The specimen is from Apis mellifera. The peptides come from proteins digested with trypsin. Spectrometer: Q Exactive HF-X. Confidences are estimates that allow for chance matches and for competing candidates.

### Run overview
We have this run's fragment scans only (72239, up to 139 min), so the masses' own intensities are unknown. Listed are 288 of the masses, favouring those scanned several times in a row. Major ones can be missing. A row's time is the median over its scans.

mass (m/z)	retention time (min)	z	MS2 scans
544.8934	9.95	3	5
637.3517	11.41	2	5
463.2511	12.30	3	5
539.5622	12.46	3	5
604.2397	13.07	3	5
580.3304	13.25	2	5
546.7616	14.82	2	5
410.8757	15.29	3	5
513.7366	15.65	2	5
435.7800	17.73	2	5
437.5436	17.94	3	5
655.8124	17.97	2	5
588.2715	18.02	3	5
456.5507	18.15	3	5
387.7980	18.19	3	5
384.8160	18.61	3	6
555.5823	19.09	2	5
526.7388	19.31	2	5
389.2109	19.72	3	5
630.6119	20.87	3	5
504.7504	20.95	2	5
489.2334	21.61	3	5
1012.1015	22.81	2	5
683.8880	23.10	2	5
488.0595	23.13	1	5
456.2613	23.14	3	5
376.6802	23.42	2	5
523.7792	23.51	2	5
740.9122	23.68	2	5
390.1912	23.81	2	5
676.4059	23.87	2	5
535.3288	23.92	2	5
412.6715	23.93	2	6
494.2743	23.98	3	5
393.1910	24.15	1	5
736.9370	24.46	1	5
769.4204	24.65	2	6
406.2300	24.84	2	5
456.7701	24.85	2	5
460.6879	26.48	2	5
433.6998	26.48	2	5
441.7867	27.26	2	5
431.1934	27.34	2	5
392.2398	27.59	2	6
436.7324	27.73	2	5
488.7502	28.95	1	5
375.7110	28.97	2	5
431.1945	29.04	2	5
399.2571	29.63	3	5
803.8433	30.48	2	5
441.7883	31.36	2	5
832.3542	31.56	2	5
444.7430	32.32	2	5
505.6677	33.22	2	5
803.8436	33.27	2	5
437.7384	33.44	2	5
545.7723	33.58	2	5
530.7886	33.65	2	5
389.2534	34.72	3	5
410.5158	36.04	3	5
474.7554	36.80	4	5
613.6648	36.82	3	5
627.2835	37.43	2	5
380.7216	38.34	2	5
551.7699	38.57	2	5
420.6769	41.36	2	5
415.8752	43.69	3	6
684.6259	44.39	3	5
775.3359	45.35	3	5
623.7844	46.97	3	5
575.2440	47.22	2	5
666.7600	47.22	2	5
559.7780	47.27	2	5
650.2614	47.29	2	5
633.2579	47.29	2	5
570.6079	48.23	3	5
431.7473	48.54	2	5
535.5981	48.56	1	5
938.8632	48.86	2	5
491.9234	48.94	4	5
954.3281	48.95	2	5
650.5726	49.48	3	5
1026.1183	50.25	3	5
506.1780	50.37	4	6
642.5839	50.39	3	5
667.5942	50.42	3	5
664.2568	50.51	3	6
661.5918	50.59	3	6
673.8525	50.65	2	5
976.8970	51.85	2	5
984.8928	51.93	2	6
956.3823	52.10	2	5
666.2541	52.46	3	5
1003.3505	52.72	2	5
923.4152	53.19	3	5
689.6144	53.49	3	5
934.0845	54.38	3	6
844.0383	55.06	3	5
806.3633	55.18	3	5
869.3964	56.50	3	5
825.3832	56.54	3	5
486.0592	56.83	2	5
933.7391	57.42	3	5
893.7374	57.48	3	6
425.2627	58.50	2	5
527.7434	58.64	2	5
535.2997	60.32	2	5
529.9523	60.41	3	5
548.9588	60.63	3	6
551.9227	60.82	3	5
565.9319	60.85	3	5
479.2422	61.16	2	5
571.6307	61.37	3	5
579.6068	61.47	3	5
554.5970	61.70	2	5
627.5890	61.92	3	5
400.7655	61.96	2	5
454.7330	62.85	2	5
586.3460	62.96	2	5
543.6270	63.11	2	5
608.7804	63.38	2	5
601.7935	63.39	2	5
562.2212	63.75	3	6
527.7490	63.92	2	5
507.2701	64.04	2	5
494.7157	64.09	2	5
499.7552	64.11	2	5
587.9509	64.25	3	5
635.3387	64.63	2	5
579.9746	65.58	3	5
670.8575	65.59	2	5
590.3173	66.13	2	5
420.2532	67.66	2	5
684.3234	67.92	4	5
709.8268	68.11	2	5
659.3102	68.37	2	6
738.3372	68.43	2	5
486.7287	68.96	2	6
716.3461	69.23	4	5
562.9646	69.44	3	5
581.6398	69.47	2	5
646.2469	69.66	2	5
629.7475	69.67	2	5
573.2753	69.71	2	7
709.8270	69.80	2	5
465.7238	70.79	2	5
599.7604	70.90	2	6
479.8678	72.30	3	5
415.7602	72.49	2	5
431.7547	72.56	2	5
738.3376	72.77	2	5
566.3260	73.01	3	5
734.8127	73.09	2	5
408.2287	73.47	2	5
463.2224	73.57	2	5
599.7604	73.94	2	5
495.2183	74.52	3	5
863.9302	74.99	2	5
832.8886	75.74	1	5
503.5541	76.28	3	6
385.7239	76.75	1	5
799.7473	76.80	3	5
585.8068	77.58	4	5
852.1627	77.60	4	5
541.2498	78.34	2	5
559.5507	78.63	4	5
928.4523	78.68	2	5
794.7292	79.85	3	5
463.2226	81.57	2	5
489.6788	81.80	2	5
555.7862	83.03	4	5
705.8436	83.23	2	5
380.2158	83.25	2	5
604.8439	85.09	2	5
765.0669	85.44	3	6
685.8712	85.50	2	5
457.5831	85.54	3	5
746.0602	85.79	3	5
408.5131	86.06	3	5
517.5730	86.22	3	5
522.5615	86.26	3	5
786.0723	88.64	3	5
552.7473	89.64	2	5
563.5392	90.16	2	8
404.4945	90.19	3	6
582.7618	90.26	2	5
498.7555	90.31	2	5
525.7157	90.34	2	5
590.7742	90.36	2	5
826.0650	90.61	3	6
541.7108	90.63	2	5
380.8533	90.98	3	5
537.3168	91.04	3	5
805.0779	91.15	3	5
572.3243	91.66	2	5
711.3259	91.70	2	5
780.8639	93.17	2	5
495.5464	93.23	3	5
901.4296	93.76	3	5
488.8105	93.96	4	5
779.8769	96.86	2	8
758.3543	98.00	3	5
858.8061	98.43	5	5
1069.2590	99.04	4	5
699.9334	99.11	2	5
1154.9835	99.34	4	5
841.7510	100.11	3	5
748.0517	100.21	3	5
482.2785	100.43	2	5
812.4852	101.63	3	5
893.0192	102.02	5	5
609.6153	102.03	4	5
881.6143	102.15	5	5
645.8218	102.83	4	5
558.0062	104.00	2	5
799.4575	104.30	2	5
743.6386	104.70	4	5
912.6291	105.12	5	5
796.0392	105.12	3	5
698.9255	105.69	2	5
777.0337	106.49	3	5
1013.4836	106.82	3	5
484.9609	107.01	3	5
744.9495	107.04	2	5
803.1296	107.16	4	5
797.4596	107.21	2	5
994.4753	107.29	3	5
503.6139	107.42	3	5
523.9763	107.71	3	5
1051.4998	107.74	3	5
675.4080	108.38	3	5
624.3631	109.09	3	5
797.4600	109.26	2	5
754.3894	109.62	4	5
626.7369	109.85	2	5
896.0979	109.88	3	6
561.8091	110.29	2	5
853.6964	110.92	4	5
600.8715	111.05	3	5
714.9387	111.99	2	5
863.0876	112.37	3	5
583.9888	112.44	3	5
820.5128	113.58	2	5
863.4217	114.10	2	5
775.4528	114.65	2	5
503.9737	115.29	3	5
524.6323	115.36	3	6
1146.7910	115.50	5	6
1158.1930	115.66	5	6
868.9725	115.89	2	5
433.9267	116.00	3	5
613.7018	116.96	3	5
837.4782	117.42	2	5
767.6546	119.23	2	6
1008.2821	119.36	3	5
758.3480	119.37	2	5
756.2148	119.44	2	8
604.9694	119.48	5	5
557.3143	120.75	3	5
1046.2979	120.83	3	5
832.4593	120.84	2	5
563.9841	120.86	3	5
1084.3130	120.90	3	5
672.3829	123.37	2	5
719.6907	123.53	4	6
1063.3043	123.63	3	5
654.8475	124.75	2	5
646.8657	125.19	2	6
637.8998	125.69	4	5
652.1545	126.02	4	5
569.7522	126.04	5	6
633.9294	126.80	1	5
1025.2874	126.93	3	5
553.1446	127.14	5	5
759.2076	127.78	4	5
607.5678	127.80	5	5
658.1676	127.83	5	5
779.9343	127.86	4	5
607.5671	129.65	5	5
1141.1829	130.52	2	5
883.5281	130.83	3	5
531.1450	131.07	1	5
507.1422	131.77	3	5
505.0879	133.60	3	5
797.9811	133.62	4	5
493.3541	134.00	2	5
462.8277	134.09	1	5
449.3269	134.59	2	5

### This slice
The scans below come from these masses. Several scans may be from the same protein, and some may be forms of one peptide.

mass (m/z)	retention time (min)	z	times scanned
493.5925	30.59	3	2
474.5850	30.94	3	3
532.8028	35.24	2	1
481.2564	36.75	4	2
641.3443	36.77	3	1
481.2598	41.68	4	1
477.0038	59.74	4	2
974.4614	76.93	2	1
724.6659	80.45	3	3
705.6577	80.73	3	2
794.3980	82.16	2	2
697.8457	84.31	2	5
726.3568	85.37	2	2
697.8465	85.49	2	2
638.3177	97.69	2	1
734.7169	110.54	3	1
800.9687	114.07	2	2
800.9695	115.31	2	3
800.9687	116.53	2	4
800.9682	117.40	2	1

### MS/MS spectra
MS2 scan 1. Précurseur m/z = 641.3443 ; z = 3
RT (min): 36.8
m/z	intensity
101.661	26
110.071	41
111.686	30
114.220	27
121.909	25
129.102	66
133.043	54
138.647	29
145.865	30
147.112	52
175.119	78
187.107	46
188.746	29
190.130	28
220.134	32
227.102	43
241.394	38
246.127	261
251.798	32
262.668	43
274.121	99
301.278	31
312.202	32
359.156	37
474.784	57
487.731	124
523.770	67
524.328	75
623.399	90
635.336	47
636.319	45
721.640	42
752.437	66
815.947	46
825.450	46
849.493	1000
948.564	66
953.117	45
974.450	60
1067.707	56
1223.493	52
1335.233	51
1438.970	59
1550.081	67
Annotated peaks: 175.119 is y1 | 524.328 is y4 | 262.668 is y4²⁺ | 623.399 is y5 | 312.202 is y5²⁺ | 752.437 is y6 | 849.493 is y7 | 948.564 is y8 | 474.784 is y8²⁺ | 274.121 is b2 | 974.450 is b8 | 487.731 is b8²⁺ | 815.947 is y14-H2O²⁺ | 133.043 is a1 | 246.127 is a2 | 635.336 is precursor-H2O³⁺ | 227.102 is internal-PE | 359.156 is internal-KDD | 110.071 is immonium H
Putative peptide: C(cam)IVKDDKDVPEVHVIR
ID confidence: 90%
Source protein: Uncharacterized protein LOC100577054 isoform X1 (LOC100577054, A0A7M7L6C1)

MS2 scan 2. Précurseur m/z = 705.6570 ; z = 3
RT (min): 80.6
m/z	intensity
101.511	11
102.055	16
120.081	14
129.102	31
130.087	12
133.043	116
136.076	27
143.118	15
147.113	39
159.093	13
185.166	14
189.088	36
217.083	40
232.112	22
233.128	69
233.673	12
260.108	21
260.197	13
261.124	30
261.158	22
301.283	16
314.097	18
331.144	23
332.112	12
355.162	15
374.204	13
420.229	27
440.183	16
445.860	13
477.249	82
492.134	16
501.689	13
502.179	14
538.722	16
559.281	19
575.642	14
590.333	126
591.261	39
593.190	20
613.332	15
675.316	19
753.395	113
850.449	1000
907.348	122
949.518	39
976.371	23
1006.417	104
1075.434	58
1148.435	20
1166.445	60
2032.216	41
Annotated peaks: 147.113 is y1 | 260.197 is y2 | 420.229 is y3 | 477.249 is y4 | 590.333 is y5 | 753.395 is y6 | 850.449 is y7 | 949.518 is y8 | 217.083 is b2 | 332.112 is b3 | 593.190 is b5 | 907.348 is b8 | 1006.417 is b9 | 1166.445 is b10 | 129.102 is y1-H2O | 130.087 is y1-NH3 | 314.097 is b3-H2O | 1148.435 is b10-H2O | 189.088 is a2 | 232.112 is internal-VC(cam)-CO | 233.128 is internal-PY-CO | 260.108 is internal-VC(cam) | 261.124 is internal-PY | 331.144 is internal-LGC(cam) | 591.261 is internal-PYLGC(cam) | 102.055 is immonium E | 133.043 is immonium C(cam) | 136.076 is immonium Y
Putative peptide: DTDC(cam)TKGEVC(cam)VPYLGC(cam)IK
ID confidence: 99%
Source protein: Uncharacterized protein LOC100577054 isoform X1 (LOC100577054, A0A7M7L6C1)

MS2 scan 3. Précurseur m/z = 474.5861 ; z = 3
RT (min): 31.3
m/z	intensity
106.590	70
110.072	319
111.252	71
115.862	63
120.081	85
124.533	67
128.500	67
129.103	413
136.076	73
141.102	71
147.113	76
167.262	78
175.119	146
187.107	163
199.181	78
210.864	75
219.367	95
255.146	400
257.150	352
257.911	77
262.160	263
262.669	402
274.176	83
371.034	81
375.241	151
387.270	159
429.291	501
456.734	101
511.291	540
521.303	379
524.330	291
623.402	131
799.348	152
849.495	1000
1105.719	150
Compared with scan 1, this peptide measures about 500.27 Da lighter. The peaks in common include scan 1's y1, y4, y4²⁺, y5 and y7.
Annotated peaks: 175.119 is y1 | 387.270 is y3 | 524.330 is y4 | 262.669 is y4²⁺ | 623.402 is y5 | 849.495 is y7 | 799.348 is b7 | 110.072 is immonium H
Putative peptide: DDKDVPEVHVIR
ID confidence: 90%
Source protein: Uncharacterized protein LOC100577054 isoform X1 (LOC100577054, A0A7M7L6C1)

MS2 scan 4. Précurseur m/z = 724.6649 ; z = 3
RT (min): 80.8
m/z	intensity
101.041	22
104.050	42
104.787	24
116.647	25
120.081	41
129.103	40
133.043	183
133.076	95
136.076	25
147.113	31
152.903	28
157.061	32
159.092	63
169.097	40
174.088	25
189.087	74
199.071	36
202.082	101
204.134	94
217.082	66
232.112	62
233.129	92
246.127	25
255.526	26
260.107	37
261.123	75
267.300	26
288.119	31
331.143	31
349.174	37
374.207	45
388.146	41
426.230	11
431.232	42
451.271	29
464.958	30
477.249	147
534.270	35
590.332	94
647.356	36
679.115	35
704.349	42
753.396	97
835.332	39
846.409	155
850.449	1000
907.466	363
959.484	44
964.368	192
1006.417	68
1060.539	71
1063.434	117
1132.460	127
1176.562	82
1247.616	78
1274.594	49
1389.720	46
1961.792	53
Annotated peaks: 147.113 is y1 | 477.249 is y4 | 590.332 is y5 | 753.396 is y6 | 850.449 is y7 | 217.082 is b2 | 835.332 is b7 | 964.368 is b8 | 1063.434 is b9 | 129.103 is y1-H2O | 199.071 is b2-H2O | 189.087 is a2 | 232.112 is internal-VC(cam)-CO | 233.129 is internal-PY-CO | 260.107 is internal-VC(cam) | 261.123 is internal-PY | 331.143 is internal-LGC(cam) | 374.207 is internal-PYL | 431.232 is internal-PYLG | 133.043 is immonium C(cam) | 136.076 is immonium Y
Putative peptide: DTDC(cam)TK(cam)GEVC(cam)VPYLGC(cam)IK
ID confidence: 40%
Close rivals: DTD(cam)C(cam)TKGEVC(cam)VPYLGC(cam)IK (prob. 25%); DTDC(cam)TKGE(cam)VC(cam)VPYLGC(cam)IK (prob. 10%)
Source protein: Uncharacterized protein LOC100577054 isoform X1 (LOC100577054, A0A7M7L6C1), if the peptide is right

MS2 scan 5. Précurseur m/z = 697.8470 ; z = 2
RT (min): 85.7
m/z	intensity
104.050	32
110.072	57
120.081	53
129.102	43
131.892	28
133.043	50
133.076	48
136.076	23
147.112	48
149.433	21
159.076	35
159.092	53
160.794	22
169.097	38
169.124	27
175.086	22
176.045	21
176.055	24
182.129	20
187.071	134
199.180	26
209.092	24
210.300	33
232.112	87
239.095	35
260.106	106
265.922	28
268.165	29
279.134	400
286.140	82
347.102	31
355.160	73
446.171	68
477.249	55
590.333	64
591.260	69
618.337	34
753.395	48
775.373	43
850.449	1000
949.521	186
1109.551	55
Compared with scan 2, the neutral mass is about 720.27 Da lighter. The peaks in common include scan 2's y1, y4, y5, y6, y7 and y8. Moved by the same mass: that scan's b8 to 187.071 (b2 here), b9 to 286.140 (b3 here), b10 to 446.171 (b4 here).
Annotated peaks: 147.112 is y1 | 477.249 is y4 | 590.333 is y5 | 753.395 is y6 | 850.449 is y7 | 949.521 is y8 | 1109.551 is y9 | 187.071 is b2 | 286.140 is b3 | 446.171 is b4 | 129.102 is y1-H2O | 159.076 is a2 | 232.112 is internal-VC(cam)-CO | 260.106 is internal-VC(cam) | 591.260 is internal-PYLGC(cam) | 133.043 is immonium C(cam) | 136.076 is immonium Y
Putative peptide: GEVC(cam)VPYLGC(cam)IK
ID confidence: 99%
Source protein: Uncharacterized protein LOC100577054 isoform X1 (LOC100577054, A0A7M7L6C1)

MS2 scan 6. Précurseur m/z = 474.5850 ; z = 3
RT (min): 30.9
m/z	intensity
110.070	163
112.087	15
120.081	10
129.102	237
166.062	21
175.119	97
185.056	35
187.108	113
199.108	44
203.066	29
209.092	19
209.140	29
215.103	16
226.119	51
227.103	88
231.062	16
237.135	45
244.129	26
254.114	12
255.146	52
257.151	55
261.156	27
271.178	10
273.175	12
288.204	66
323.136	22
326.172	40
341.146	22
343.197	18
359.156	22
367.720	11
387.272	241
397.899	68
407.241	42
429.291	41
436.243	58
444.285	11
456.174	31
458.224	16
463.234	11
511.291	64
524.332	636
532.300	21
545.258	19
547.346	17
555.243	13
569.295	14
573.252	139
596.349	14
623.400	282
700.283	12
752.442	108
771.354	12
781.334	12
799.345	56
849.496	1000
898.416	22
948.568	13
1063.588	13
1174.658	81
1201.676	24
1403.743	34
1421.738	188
The same precursor as scan 3 and at about the same time. Shared peaks include scan 3's b7, y1, y3, y4, y5 and y7.
Annotated peaks: 175.119 is y1 | 288.204 is y2 | 387.272 is y3 | 524.332 is y4 | 623.400 is y5 | 752.442 is y6 | 849.496 is y7 | 948.568 is y8 | 1063.588 is y9 | 532.300 is y9²⁺ | 596.349 is y10²⁺ | 397.899 is y10³⁺ | 436.243 is y11³⁺ | 231.062 is b2 | 359.156 is b3 | 573.252 is b5 | 799.345 is b7 | 898.416 is b8 | 271.178 is y2-NH3 | 367.720 is y6-H2O²⁺ | 1174.658 is y10-NH3 | 341.146 is b3-H2O | 456.174 is b4-H2O | 555.243 is b5-H2O | 781.334 is b7-H2O | 203.066 is a2 | 545.258 is a5 | 771.354 is a7 | 1421.738 is precursor | 187.108 is internal-DV-CO | 199.108 is internal-PE-CO | 209.092 is internal-PE-H2O | 209.140 is internal-VH-CO | 215.103 is internal-DV | 227.103 is internal-PE | 237.135 is internal-VH | 244.129 is internal-DK | 326.172 is internal-VPE | 343.197 is internal-KDV | 458.224 is internal-DKDV | 463.234 is internal-PEVH | 110.070 is immonium H | 112.087 is immonium R-NH3
Putative peptide: DDKDVPEVHVIR
ID confidence: 99%
Source protein: Uncharacterized protein LOC100577054 isoform X1 (LOC100577054, A0A7M7L6C1)

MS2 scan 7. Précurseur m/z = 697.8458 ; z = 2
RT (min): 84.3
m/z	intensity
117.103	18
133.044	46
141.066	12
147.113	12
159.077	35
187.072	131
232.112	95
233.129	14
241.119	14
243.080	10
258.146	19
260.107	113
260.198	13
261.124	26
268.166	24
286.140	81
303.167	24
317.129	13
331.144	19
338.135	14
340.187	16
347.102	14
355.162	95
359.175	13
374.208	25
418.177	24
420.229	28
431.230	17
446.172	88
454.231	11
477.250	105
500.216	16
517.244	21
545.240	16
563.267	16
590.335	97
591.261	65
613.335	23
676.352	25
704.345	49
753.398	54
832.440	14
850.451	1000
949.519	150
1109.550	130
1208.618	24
The same precursor as scan 5. The peaks in common include that scan's b4, y1, y4, y5, y6, y7, y8 and y9.
Annotated peaks: 147.113 is y1 | 260.198 is y2 | 420.229 is y3 | 477.250 is y4 | 590.335 is y5 | 753.398 is y6 | 850.451 is y7 | 949.519 is y8 | 1109.550 is y9 | 1208.618 is y10 | 187.072 is b2 | 286.140 is b3 | 446.172 is b4 | 545.240 is b5 | 159.077 is a2 | 258.146 is a3 | 418.177 is a4 | 517.244 is a5 | 232.112 is internal-VC(cam)-CO | 233.129 is internal-PY-CO | 260.107 is internal-VC(cam) | 261.124 is internal-PY | 331.144 is internal-LGC(cam) | 359.175 is internal-VC(cam)V | 374.208 is internal-PYL | 431.230 is internal-PYLG | 591.261 is internal-PYLGC(cam) | 704.345 is internal-PYLGC(cam)I | 133.044 is immonium C(cam)
Putative peptide: GEVC(cam)VPYLGC(cam)IK
ID confidence: 99%
Source protein: Uncharacterized protein LOC100577054 isoform X1 (LOC100577054, A0A7M7L6C1)

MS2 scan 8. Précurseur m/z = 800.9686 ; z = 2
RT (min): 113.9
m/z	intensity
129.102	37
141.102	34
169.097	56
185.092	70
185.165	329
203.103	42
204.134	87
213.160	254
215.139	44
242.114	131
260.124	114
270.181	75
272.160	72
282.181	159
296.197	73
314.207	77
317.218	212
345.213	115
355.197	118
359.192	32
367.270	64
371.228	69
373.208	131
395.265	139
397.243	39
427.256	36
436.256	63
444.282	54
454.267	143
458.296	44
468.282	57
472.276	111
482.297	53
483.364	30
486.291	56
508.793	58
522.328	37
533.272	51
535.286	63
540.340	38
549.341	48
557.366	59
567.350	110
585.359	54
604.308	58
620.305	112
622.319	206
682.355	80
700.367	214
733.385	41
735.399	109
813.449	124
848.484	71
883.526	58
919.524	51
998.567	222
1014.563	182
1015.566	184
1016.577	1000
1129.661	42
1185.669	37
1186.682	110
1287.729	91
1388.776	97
Annotated peaks: 1287.729 is y11 | 1388.776 is y12 | 213.160 is b2 | 314.207 is b3 | 883.526 is b8 | 129.102 is y1-H2O | 371.228 is y3-NH3 | 296.197 is b3-H2O | 185.165 is a2
Putative peptide: VLTIEAAK(cam)KSDLQK
ID confidence: 15%
Close rivals: VLTIE(cam)AAKKSDLQK (prob. 15%)
Source protein: Transaldolase (LOC413867, A0A7M7GSI8), if the peptide is right

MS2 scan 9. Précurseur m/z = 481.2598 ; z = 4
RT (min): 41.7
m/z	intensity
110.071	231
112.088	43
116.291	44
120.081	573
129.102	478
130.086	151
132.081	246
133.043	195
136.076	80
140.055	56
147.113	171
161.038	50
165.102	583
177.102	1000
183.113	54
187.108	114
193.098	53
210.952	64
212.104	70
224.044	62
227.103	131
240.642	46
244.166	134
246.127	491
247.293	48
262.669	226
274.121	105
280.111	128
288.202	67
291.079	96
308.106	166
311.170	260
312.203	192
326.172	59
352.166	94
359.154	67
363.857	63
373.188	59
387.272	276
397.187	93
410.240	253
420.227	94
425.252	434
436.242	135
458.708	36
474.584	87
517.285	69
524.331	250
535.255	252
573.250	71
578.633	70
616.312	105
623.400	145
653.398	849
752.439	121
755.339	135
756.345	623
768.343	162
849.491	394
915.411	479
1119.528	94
Same neutral mass as scan 1, at another charge, but 5 min later. The peaks in common include that scan's b2, y4, y4²⁺, y5, y5²⁺, y6 and y7.
Annotated peaks: 288.202 is y2 | 387.272 is y3 | 524.331 is y4 | 262.669 is y4²⁺ | 623.400 is y5 | 312.203 is y5²⁺ | 752.439 is y6 | 849.491 is y7 | 425.252 is y7²⁺ | 436.242 is y11³⁺ | 474.584 is y12³⁺ | 517.285 is y13³⁺ | 274.121 is b2 | 373.188 is b3 | 616.312 is b5 | 133.043 is a1 | 246.127 is a2 | 326.172 is internal-VPE | 359.154 is internal-KDD | 110.071 is immonium H | 112.088 is immonium R-NH3
Putative peptide: C(cam)IVKDDKDVPEVHVIR
ID confidence: 99%
Source protein: Uncharacterized protein LOC100577054 isoform X1 (LOC100577054, A0A7M7L6C1)

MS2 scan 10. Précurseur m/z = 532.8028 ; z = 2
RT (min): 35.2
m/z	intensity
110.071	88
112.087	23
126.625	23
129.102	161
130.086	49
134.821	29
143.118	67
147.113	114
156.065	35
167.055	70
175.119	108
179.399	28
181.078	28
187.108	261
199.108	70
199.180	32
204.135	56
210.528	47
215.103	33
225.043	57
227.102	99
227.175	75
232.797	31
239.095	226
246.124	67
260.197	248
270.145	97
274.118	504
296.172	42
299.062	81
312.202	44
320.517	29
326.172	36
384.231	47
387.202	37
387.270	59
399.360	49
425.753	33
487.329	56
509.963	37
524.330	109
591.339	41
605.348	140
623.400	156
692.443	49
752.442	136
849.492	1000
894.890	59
Annotated peaks: 175.119 is y1 | 387.270 is y3 | 524.330 is y4 | 623.400 is y5 | 312.202 is y5²⁺ | 752.442 is y6 | 849.492 is y7 | 215.103 is b2 | 187.108 is a2 | 199.108 is internal-PE-CO | 227.102 is internal-PE | 326.172 is internal-VPE | 110.071 is immonium H | 112.087 is immonium R-NH3
Putative peptide: DVPEVHVIR isolated at M+1
ID confidence: 99%
Source protein: Uncharacterized protein LOC100577054 isoform X1 (LOC100577054, A0A7M7L6C1)

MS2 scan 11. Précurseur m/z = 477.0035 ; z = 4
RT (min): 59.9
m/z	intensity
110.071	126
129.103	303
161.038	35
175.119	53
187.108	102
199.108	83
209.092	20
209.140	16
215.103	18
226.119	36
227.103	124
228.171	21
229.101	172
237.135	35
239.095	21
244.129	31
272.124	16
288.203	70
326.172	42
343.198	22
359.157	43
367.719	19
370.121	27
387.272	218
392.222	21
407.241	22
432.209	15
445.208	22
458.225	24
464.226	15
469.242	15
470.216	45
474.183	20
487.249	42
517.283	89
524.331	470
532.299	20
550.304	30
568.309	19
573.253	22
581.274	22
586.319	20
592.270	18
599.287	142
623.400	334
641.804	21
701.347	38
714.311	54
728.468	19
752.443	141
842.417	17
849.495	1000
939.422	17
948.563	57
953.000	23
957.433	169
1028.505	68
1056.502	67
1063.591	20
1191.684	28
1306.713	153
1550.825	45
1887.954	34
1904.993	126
Relative to scan 9, this peptide measures about 17.03 Da lighter. The peaks in common include that scan's y2, y3, y4, y5, y6, y7 and y13³⁺. Moved by the same mass: scan 9's b5 to 599.287.
Annotated peaks: 175.119 is y1 | 288.203 is y2 | 387.272 is y3 | 524.331 is y4 | 623.400 is y5 | 752.443 is y6 | 849.495 is y7 | 948.563 is y8 | 1063.591 is y9 | 532.299 is y9²⁺ | 1191.684 is y10 | 1306.713 is y11 | 517.283 is y13³⁺ | 550.304 is y14³⁺ | 599.287 is b5 | 714.311 is b6 | 957.433 is b8 | 1056.502 is b9 | 641.804 is b11²⁺ | 367.719 is y6-H2O²⁺ | 581.274 is b5-H2O | 939.422 is b8-H2O | 470.216 is b8-H2O²⁺ | 229.101 is a2 | 1028.505 is a9 | 953.000 is precursor²⁺ | 1904.993 is precursor | 187.108 is internal-DV-CO | 199.108 is internal-PE-CO | 209.092 is internal-PE-H2O | 209.140 is internal-VH-CO | 215.103 is internal-DV | 227.103 is internal-PE | 228.171 is internal-VK | 237.135 is internal-VH | 244.129 is internal-KD | 326.172 is internal-VPE | 343.198 is internal-VKD | 359.157 is internal-KDD | 458.225 is internal-VKDD | 474.183 is internal-DDKD | 487.249 is internal-KDDK | 110.071 is immonium H
Putative peptide: C(pyrocam)IVKDDKDVPEVHVIR
ID confidence: 70%
Source protein: Uncharacterized protein LOC100577054 isoform X1 (LOC100577054, A0A7M7L6C1), if the peptide is right

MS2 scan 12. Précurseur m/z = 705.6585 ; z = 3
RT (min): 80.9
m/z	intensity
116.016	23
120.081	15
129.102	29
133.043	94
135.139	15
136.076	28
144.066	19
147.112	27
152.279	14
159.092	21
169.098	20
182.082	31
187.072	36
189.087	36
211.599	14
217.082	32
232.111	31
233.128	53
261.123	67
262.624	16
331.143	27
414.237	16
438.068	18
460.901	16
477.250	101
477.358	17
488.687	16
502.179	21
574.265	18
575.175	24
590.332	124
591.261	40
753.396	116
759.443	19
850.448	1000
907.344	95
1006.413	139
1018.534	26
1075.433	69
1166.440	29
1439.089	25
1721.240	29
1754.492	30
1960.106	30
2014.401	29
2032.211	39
The same precursor as scan 2 and at about the same time. Recurring here: that scan's b8, b9, b10, y1, y4, y5, y6 and y7.
Annotated peaks: 147.112 is y1 | 477.250 is y4 | 590.332 is y5 | 753.396 is y6 | 850.448 is y7 | 217.082 is b2 | 907.344 is b8 | 1006.413 is b9 | 1166.440 is b10 | 129.102 is y1-H2O | 575.175 is b5-H2O | 189.087 is a2 | 187.072 is internal-GE | 233.128 is internal-PY-CO | 261.123 is internal-PY | 331.143 is internal-LGC(cam) | 414.237 is internal-KGEV | 591.261 is internal-PYLGC(cam) | 133.043 is immonium C(cam) | 136.076 is immonium Y
Putative peptide: DTDC(cam)TKGEVC(cam)VPYLGC(cam)IK
ID confidence: 99%
Source protein: Uncharacterized protein LOC100577054 isoform X1 (LOC100577054, A0A7M7L6C1)

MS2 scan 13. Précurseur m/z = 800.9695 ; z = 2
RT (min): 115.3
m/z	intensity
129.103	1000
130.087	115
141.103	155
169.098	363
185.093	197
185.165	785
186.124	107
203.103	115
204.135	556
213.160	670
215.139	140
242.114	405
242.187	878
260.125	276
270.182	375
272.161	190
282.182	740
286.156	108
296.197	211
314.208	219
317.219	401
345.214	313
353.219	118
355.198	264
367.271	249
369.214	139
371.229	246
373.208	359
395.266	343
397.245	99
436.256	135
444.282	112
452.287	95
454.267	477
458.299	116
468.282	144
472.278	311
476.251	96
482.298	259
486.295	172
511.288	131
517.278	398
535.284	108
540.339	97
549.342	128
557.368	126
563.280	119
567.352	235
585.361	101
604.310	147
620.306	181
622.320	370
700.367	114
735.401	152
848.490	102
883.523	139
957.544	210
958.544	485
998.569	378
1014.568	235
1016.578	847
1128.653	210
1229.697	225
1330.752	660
Annotated peaks: no ion series assigned
Putative peptide: unknown

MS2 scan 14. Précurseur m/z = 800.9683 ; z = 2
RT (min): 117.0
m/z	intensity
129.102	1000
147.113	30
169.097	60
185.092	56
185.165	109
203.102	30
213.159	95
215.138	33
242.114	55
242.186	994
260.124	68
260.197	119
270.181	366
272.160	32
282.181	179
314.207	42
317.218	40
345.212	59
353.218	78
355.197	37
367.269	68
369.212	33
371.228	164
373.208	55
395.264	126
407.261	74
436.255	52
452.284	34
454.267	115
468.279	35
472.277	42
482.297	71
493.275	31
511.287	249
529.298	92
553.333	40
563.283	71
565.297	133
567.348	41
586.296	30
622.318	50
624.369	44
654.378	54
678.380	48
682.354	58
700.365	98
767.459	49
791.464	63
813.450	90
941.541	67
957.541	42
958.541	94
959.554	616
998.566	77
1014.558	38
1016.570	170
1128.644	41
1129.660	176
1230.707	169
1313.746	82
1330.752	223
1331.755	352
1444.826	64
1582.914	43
Annotated peaks: no ion series assigned
Putative peptide: no reliable match

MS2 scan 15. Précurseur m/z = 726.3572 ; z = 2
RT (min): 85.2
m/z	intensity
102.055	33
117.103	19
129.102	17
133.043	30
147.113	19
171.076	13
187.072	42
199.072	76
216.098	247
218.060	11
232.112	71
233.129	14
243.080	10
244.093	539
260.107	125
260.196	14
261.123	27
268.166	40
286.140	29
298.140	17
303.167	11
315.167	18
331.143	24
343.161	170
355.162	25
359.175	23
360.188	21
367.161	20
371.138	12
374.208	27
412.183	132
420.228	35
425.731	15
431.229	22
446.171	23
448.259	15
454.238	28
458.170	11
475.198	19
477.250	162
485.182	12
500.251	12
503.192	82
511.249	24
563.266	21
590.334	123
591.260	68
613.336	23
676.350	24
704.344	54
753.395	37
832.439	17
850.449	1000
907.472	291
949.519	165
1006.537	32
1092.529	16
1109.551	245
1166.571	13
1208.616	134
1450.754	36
Relative to scan 5, the neutral mass is about 57.02 Da heavier. Recurring here: that scan's y1, y4, y5, y6, y7, y8 and y9. Moved by the same mass: that scan's b2 to 244.093, b3 to 343.161, b4 to 503.192.
Annotated peaks: 147.113 is y1 | 260.196 is y2 | 420.228 is y3 | 477.250 is y4 | 590.334 is y5 | 753.395 is y6 | 850.449 is y7 | 425.731 is y7²⁺ | 949.519 is y8 | 1109.551 is y9 | 1208.616 is y10 | 244.093 is b2 | 343.161 is b3 | 503.192 is b4 | 129.102 is y1-H2O | 1092.529 is y9-NH3 | 485.182 is b4-H2O | 216.098 is a2 | 315.167 is a3 | 475.198 is a4 | 218.060 is internal-GC(cam) | 232.112 is internal-VC(cam)-CO | 233.129 is internal-PY-CO | 260.107 is internal-VC(cam) | 261.123 is internal-PY | 331.143 is internal-LGC(cam) | 359.175 is internal-VC(cam)V | 374.208 is internal-PYL | 431.229 is internal-PYLG | 591.260 is internal-PYLGC(cam) | 704.344 is internal-PYLGC(cam)I | 102.055 is immonium E | 133.043 is immonium C(cam)
Putative peptide: (cam)-GEVC(cam)VPYLGC(cam)IK
ID confidence: 55%
Close rivals: GE(cam)VC(cam)VPYLGC(cam)IK (prob. 20%)
Source protein: Uncharacterized protein LOC100577054 isoform X1 (LOC100577054, A0A7M7L6C1), if the peptide is right

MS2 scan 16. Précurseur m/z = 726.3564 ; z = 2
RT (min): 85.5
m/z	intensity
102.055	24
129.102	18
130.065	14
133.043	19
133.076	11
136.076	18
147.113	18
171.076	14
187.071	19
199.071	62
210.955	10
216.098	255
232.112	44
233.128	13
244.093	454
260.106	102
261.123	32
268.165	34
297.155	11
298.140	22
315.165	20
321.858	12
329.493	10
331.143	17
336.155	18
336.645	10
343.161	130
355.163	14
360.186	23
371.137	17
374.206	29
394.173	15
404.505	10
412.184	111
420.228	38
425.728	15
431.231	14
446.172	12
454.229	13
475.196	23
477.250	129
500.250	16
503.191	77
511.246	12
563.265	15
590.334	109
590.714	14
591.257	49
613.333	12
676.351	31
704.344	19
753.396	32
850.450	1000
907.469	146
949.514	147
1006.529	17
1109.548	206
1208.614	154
Relative to scan 5, this peptide measures about 57.02 Da heavier. The peaks in common include that scan's y1, y4, y5, y6, y7, y8 and y9. Shifted by that mass: scan 5's b2 to 244.093, b3 to 343.161, b4 to 503.191.
Annotated peaks: 147.113 is y1 | 420.228 is y3 | 477.250 is y4 | 590.334 is y5 | 753.396 is y6 | 850.450 is y7 | 425.728 is y7²⁺ | 949.514 is y8 | 1109.548 is y9 | 1208.614 is y10 | 244.093 is b2 | 343.161 is b3 | 503.191 is b4 | 129.102 is y1-H2O | 216.098 is a2 | 315.165 is a3 | 475.196 is a4 | 232.112 is internal-VC(cam)-CO | 233.128 is internal-PY-CO | 260.106 is internal-VC(cam) | 261.123 is internal-PY | 331.143 is internal-LGC(cam) | 374.206 is internal-PYL | 431.231 is internal-PYLG | 591.257 is internal-PYLGC(cam) | 704.344 is internal-PYLGC(cam)I | 102.055 is immonium E | 133.043 is immonium C(cam) | 136.076 is immonium Y
Putative peptide: (cam)-GEVC(cam)VPYLGC(cam)IK
ID confidence: 55%
Close rivals: GE(cam)VC(cam)VPYLGC(cam)IK (prob. 15%)
Source protein: Uncharacterized protein LOC100577054 isoform X1 (LOC100577054, A0A7M7L6C1), if the peptide is right

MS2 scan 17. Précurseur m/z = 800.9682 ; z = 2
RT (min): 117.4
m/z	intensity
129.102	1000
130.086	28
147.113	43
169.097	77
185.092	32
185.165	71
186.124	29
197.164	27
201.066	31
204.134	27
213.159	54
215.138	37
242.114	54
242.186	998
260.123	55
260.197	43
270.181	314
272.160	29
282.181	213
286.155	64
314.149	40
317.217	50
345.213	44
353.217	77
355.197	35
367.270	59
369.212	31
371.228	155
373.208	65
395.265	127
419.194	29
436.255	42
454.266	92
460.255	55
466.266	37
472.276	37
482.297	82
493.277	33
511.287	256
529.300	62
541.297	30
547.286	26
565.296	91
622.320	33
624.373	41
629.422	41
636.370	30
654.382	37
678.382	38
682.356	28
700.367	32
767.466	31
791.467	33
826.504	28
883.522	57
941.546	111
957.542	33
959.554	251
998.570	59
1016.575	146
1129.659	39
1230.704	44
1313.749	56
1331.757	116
Annotated peaks: 147.113 is y1 | 1230.704 is y11 | 1331.757 is y12 | 270.181 is b2 | 371.228 is b3 | 883.522 is b8 | 130.086 is y1-NH3 | 1313.749 is y12-H2O | 353.217 is b3-H2O | 129.102 is a1 | 242.186 is a2 | 215.138 is internal-LT
Putative peptide: (cam)-VLTIEAAKKSDLQK
ID confidence: 35%
Source protein: Transaldolase (LOC413867, A0A7M7GSI8), if the peptide is right

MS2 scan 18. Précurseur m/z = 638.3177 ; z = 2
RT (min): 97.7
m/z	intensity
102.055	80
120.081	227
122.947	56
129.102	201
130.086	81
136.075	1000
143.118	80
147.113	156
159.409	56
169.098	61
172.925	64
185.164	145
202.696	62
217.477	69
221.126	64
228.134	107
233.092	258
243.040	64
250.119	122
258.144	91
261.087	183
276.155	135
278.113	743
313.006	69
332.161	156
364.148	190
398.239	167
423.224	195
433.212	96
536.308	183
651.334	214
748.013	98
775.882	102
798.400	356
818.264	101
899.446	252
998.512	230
Annotated peaks: 147.113 is y1 | 276.155 is y2 | 423.224 is y3 | 536.308 is y4 | 651.334 is y5 | 798.400 is y6 | 899.446 is y7 | 998.512 is y8 | 278.113 is b2 | 129.102 is y1-H2O | 130.086 is y1-NH3 | 258.144 is y2-H2O | 261.087 is b2-NH3 | 250.119 is a2 | 364.148 is internal-TFD | 102.055 is immonium E | 120.081 is immonium F | 136.075 is immonium Y
Putative peptide: YNVTFDLFEK
ID confidence: 99%
Source protein: Glutathione peroxidase (726269, A0A7M7L1N9)

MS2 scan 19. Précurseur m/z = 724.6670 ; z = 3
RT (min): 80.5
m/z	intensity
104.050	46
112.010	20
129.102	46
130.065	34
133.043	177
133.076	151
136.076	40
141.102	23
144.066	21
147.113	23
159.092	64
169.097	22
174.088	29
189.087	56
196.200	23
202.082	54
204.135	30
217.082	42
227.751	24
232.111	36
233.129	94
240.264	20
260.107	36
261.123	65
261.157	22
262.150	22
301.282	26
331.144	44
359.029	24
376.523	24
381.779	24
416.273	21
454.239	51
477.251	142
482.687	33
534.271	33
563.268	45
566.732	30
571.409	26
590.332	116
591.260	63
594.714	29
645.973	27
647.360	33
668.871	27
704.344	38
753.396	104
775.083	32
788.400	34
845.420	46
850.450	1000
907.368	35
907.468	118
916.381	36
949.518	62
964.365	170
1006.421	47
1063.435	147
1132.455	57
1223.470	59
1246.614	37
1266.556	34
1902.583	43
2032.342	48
Annotated peaks: 147.113 is y1 | 477.251 is y4 | 590.332 is y5 | 753.396 is y6 | 850.450 is y7 | 949.518 is y8 | 217.082 is b2 | 964.365 is b8 | 482.687 is b8²⁺ | 1063.435 is b9 | 1223.470 is b10 | 129.102 is y1-H2O | 189.087 is a2 | 232.111 is internal-VC(cam)-CO | 233.129 is internal-PY-CO | 260.107 is internal-VC(cam) | 261.123 is internal-PY | 331.144 is internal-LGC(cam) | 591.260 is internal-PYLGC(cam) | 704.344 is internal-PYLGC(cam)I | 133.043 is immonium C(cam) | 136.076 is immonium Y
Putative peptide: DTDC(cam)TK(cam)GEVC(cam)VPYLGC(cam)IK
ID confidence: 30%
Close rivals: DTDC(cam)TKGE(cam)VC(cam)VPYLGC(cam)IK (prob. 20%); DTD(cam)C(cam)TKGEVC(cam)VPYLGC(cam)IK (prob. 20%)
Source protein: Uncharacterized protein LOC100577054 isoform X1 (LOC100577054, A0A7M7L6C1), if the peptide is right

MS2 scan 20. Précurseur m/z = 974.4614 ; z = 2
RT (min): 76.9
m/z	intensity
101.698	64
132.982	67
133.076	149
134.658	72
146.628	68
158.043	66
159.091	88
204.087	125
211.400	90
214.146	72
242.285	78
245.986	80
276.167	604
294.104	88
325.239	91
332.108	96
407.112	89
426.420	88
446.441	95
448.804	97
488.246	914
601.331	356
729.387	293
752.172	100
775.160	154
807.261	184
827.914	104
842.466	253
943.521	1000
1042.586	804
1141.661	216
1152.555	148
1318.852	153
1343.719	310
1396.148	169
Annotated peaks: 276.167 is y2 | 488.246 is y4 | 601.331 is y5 | 729.387 is y6 | 842.466 is y7 | 943.521 is y8 | 1042.586 is y9 | 1141.661 is y10 | 1343.719 is y12 | 807.261 is b8 | 332.108 is internal-ESD
Putative peptide: SGESDESDVVTLQIPDTR
ID confidence: 99%
Source protein: Uncharacterized protein LOC100577054 isoform X1 (LOC100577054, A0A7M7L6C1)

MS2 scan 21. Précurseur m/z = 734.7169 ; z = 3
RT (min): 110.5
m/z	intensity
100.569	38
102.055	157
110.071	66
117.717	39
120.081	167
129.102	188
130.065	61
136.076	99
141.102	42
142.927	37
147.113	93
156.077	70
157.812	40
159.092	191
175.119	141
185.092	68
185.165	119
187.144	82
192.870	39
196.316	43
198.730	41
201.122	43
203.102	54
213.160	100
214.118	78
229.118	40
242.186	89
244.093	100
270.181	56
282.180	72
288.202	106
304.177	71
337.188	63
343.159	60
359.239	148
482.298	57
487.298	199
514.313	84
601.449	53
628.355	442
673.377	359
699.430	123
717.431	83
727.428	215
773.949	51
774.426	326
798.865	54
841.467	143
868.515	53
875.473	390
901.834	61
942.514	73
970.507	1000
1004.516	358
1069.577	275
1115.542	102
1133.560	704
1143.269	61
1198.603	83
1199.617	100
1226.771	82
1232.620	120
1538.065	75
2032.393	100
Annotated peaks: 175.119 is y1 | 288.202 is y2 | 359.239 is y3 | 487.298 is y4 | 673.377 is y5 | 337.188 is y5²⁺ | 774.426 is y6 | 875.473 is y7 | 1004.516 is y8 | 1133.560 is y9 | 1232.620 is y10 | 304.177 is b2 | 514.313 is b4 | 628.355 is b5 | 727.428 is b6 | 841.467 is b7 | 970.507 is b8 | 1069.577 is b9 | 1115.542 is y9-H2O | 699.430 is a6 | 942.514 is a8 | 185.092 is internal-TT-H2O | 201.122 is internal-EV-CO | 203.102 is internal-TT | 214.118 is internal-NV | 229.118 is internal-EV | 244.093 is internal-NE | 343.159 is internal-VNE | 102.055 is immonium E | 120.081 is immonium F | 159.092 is immonium W
Putative peptide: RFPLNVNEVEETTWQALR
ID confidence: 99%
Source protein: Renin receptor isoform X1 (LOC552228, A0A7M7RCZ8)

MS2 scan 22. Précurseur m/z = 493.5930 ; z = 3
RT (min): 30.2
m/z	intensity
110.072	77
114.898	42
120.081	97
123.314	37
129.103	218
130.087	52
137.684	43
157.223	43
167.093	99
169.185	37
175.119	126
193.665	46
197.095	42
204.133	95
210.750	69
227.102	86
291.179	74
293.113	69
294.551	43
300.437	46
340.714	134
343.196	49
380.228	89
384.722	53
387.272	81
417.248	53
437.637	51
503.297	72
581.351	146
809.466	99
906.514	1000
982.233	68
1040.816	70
Compared with scan 3, this peptide measures about 57.02 Da heavier. Recurring here: that scan's y1 and y3. Shifted by that mass, divided by the ion's charge: that scan's y4 to 581.351, y4²⁺ to 291.179, y7 to 906.514.
Annotated peaks: 175.119 is y1 | 387.272 is y3 | 581.351 is y4 | 291.179 is y4²⁺ | 340.714 is y5²⁺ | 809.466 is y6 | 906.514 is y7 | 503.297 is y8²⁺ | 227.102 is internal-PE | 343.196 is internal-KDV | 110.072 is immonium H
Putative peptide: DDKDVPEVH(cam)VIR
ID confidence: 90%
Source protein: Uncharacterized protein LOC100577054 isoform X1 (LOC100577054, A0A7M7L6C1)

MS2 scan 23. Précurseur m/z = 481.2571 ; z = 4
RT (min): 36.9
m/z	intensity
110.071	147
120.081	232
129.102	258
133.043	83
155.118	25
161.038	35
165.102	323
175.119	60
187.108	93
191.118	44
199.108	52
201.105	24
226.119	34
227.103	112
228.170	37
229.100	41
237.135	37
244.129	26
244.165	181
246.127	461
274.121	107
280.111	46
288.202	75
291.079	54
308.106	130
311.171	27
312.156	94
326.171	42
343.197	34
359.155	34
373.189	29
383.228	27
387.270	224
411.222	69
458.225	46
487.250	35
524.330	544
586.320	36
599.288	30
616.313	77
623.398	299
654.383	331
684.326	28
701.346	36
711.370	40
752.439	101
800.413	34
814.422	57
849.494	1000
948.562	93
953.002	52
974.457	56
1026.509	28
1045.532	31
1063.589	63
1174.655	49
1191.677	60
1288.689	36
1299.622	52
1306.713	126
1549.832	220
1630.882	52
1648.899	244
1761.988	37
Same precursor as scan 9, but 5 min earlier. Recurring here: that scan's b3, b5, y2, y3, y4, y5, y6 and y7.
Annotated peaks: 175.119 is y1 | 288.202 is y2 | 387.270 is y3 | 524.330 is y4 | 623.398 is y5 | 752.439 is y6 | 849.494 is y7 | 948.562 is y8 | 1063.589 is y9 | 1191.677 is y10 | 1306.713 is y11 | 711.370 is y12²⁺ | 1549.832 is y13 | 1648.899 is y14 | 1761.988 is y15 | 274.121 is b2 | 373.189 is b3 | 616.313 is b5 | 974.457 is b8 | 1299.622 is b11 | 1174.655 is y10-NH3 | 1288.689 is y11-H2O | 1630.882 is y14-H2O | 599.288 is b5-NH3 | 133.043 is a1 | 246.127 is a2 | 199.108 is internal-PE-CO | 227.103 is internal-PE | 228.170 is internal-VK | 237.135 is internal-VH | 244.129 is internal-KD | 312.156 is internal-DVP | 326.171 is internal-VPE | 343.197 is internal-VKD | 359.155 is internal-KDD | 458.225 is internal-VKDD | 487.250 is internal-KDDK | 110.071 is immonium H
Putative peptide: C(cam)IVKDDKDVPEVHVIR
ID confidence: 90%
Source protein: Uncharacterized protein LOC100577054 isoform X1 (LOC100577054, A0A7M7L6C1)

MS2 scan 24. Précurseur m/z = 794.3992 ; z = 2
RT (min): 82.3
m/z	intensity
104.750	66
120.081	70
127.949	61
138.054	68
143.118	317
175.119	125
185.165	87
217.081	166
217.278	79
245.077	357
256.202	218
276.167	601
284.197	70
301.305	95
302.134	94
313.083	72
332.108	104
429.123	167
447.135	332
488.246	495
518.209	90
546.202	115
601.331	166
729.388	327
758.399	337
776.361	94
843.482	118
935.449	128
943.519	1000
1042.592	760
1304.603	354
Relative to scan 20, this peptide measures about 360.12 Da lighter. Shared peaks include that scan's y2, y4, y5, y6, y8 and y9. Shifted by that mass: scan 20's b8 to 447.135 (b4 here).
Annotated peaks: 175.119 is y1 | 276.167 is y2 | 488.246 is y4 | 601.331 is y5 | 729.388 is y6 | 943.519 is y8 | 1042.592 is y9 | 245.077 is b2 | 332.108 is b3 | 447.135 is b4 | 546.202 is b5 | 429.123 is b4-H2O | 217.081 is a2 | 518.209 is a5 | 302.134 is internal-SDV
Putative peptide: DESDVVTLQIPDTR
ID confidence: 99%
Source protein: Uncharacterized protein LOC100577054 isoform X1 (LOC100577054, A0A7M7L6C1)

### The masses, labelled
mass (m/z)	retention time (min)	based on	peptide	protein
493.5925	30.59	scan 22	DDKDVPEVH(cam)VIR	Uncharacterized protein LOC100577054 isoform X1 (A0A7M7L6C1)
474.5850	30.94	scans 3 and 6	DDKDVPEVHVIR	Uncharacterized protein LOC100577054 isoform X1 (A0A7M7L6C1)
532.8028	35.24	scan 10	DVPEVHVIR isolated at M+1	Uncharacterized protein LOC100577054 isoform X1 (A0A7M7L6C1)
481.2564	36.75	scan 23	C(cam)IVKDDKDVPEVHVIR	Uncharacterized protein LOC100577054 isoform X1 (A0A7M7L6C1)
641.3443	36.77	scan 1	C(cam)IVKDDKDVPEVHVIR	Uncharacterized protein LOC100577054 isoform X1 (A0A7M7L6C1)
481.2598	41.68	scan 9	C(cam)IVKDDKDVPEVHVIR	Uncharacterized protein LOC100577054 isoform X1 (A0A7M7L6C1)
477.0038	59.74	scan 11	C(pyrocam)IVKDDKDVPEVHVIR (uncertain)	Uncharacterized protein LOC100577054 isoform X1 (A0A7M7L6C1), if the peptide is right
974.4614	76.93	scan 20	SGESDESDVVTLQIPDTR	Uncharacterized protein LOC100577054 isoform X1 (A0A7M7L6C1)
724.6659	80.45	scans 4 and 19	DTDC(cam)TK(cam)GEVC(cam)VPYLGC(cam)IK (only a guess)	Uncharacterized protein LOC100577054 isoform X1 (A0A7M7L6C1), if the peptide is right
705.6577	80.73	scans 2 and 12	DTDC(cam)TKGEVC(cam)VPYLGC(cam)IK	Uncharacterized protein LOC100577054 isoform X1 (A0A7M7L6C1)
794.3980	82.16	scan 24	DESDVVTLQIPDTR	Uncharacterized protein LOC100577054 isoform X1 (A0A7M7L6C1)
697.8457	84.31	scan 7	GEVC(cam)VPYLGC(cam)IK	Uncharacterized protein LOC100577054 isoform X1 (A0A7M7L6C1)
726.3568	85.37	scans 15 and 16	(cam)-GEVC(cam)VPYLGC(cam)IK (uncertain)	Uncharacterized protein LOC100577054 isoform X1 (A0A7M7L6C1), if the peptide is right
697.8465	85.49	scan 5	GEVC(cam)VPYLGC(cam)IK	Uncharacterized protein LOC100577054 isoform X1 (A0A7M7L6C1)
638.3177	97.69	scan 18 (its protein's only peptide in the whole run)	YNVTFDLFEK	Glutathione peroxidase (A0A7M7L1N9) (rests on one peptide)
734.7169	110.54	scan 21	RFPLNVNEVEETTWQALR	Renin receptor isoform X1 (A0A7M7RCZ8)
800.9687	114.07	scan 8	VLTIEAAK(cam)KSDLQK (only a guess)	Transaldolase (A0A7M7GSI8), if the peptide is right
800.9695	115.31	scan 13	unknown	-
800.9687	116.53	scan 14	unknown	-
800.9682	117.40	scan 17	(cam)-VLTIEAAKKSDLQK (only a guess)	Transaldolase (A0A7M7GSI8), if the peptide is right

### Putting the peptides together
- Scans 1, 2, 3, 5, 6, 7, 9, 10, 12, 20, 22, 23 and 24: 7 peptides of Uncharacterized protein LOC100577054 isoform X1 (LOC100577054, A0A7M7L6C1). These scans cover residues 19-34, 39-56 and 68-85 of its 99 residues. Scans 4, 11, 15, 16 and 19 may belong here too.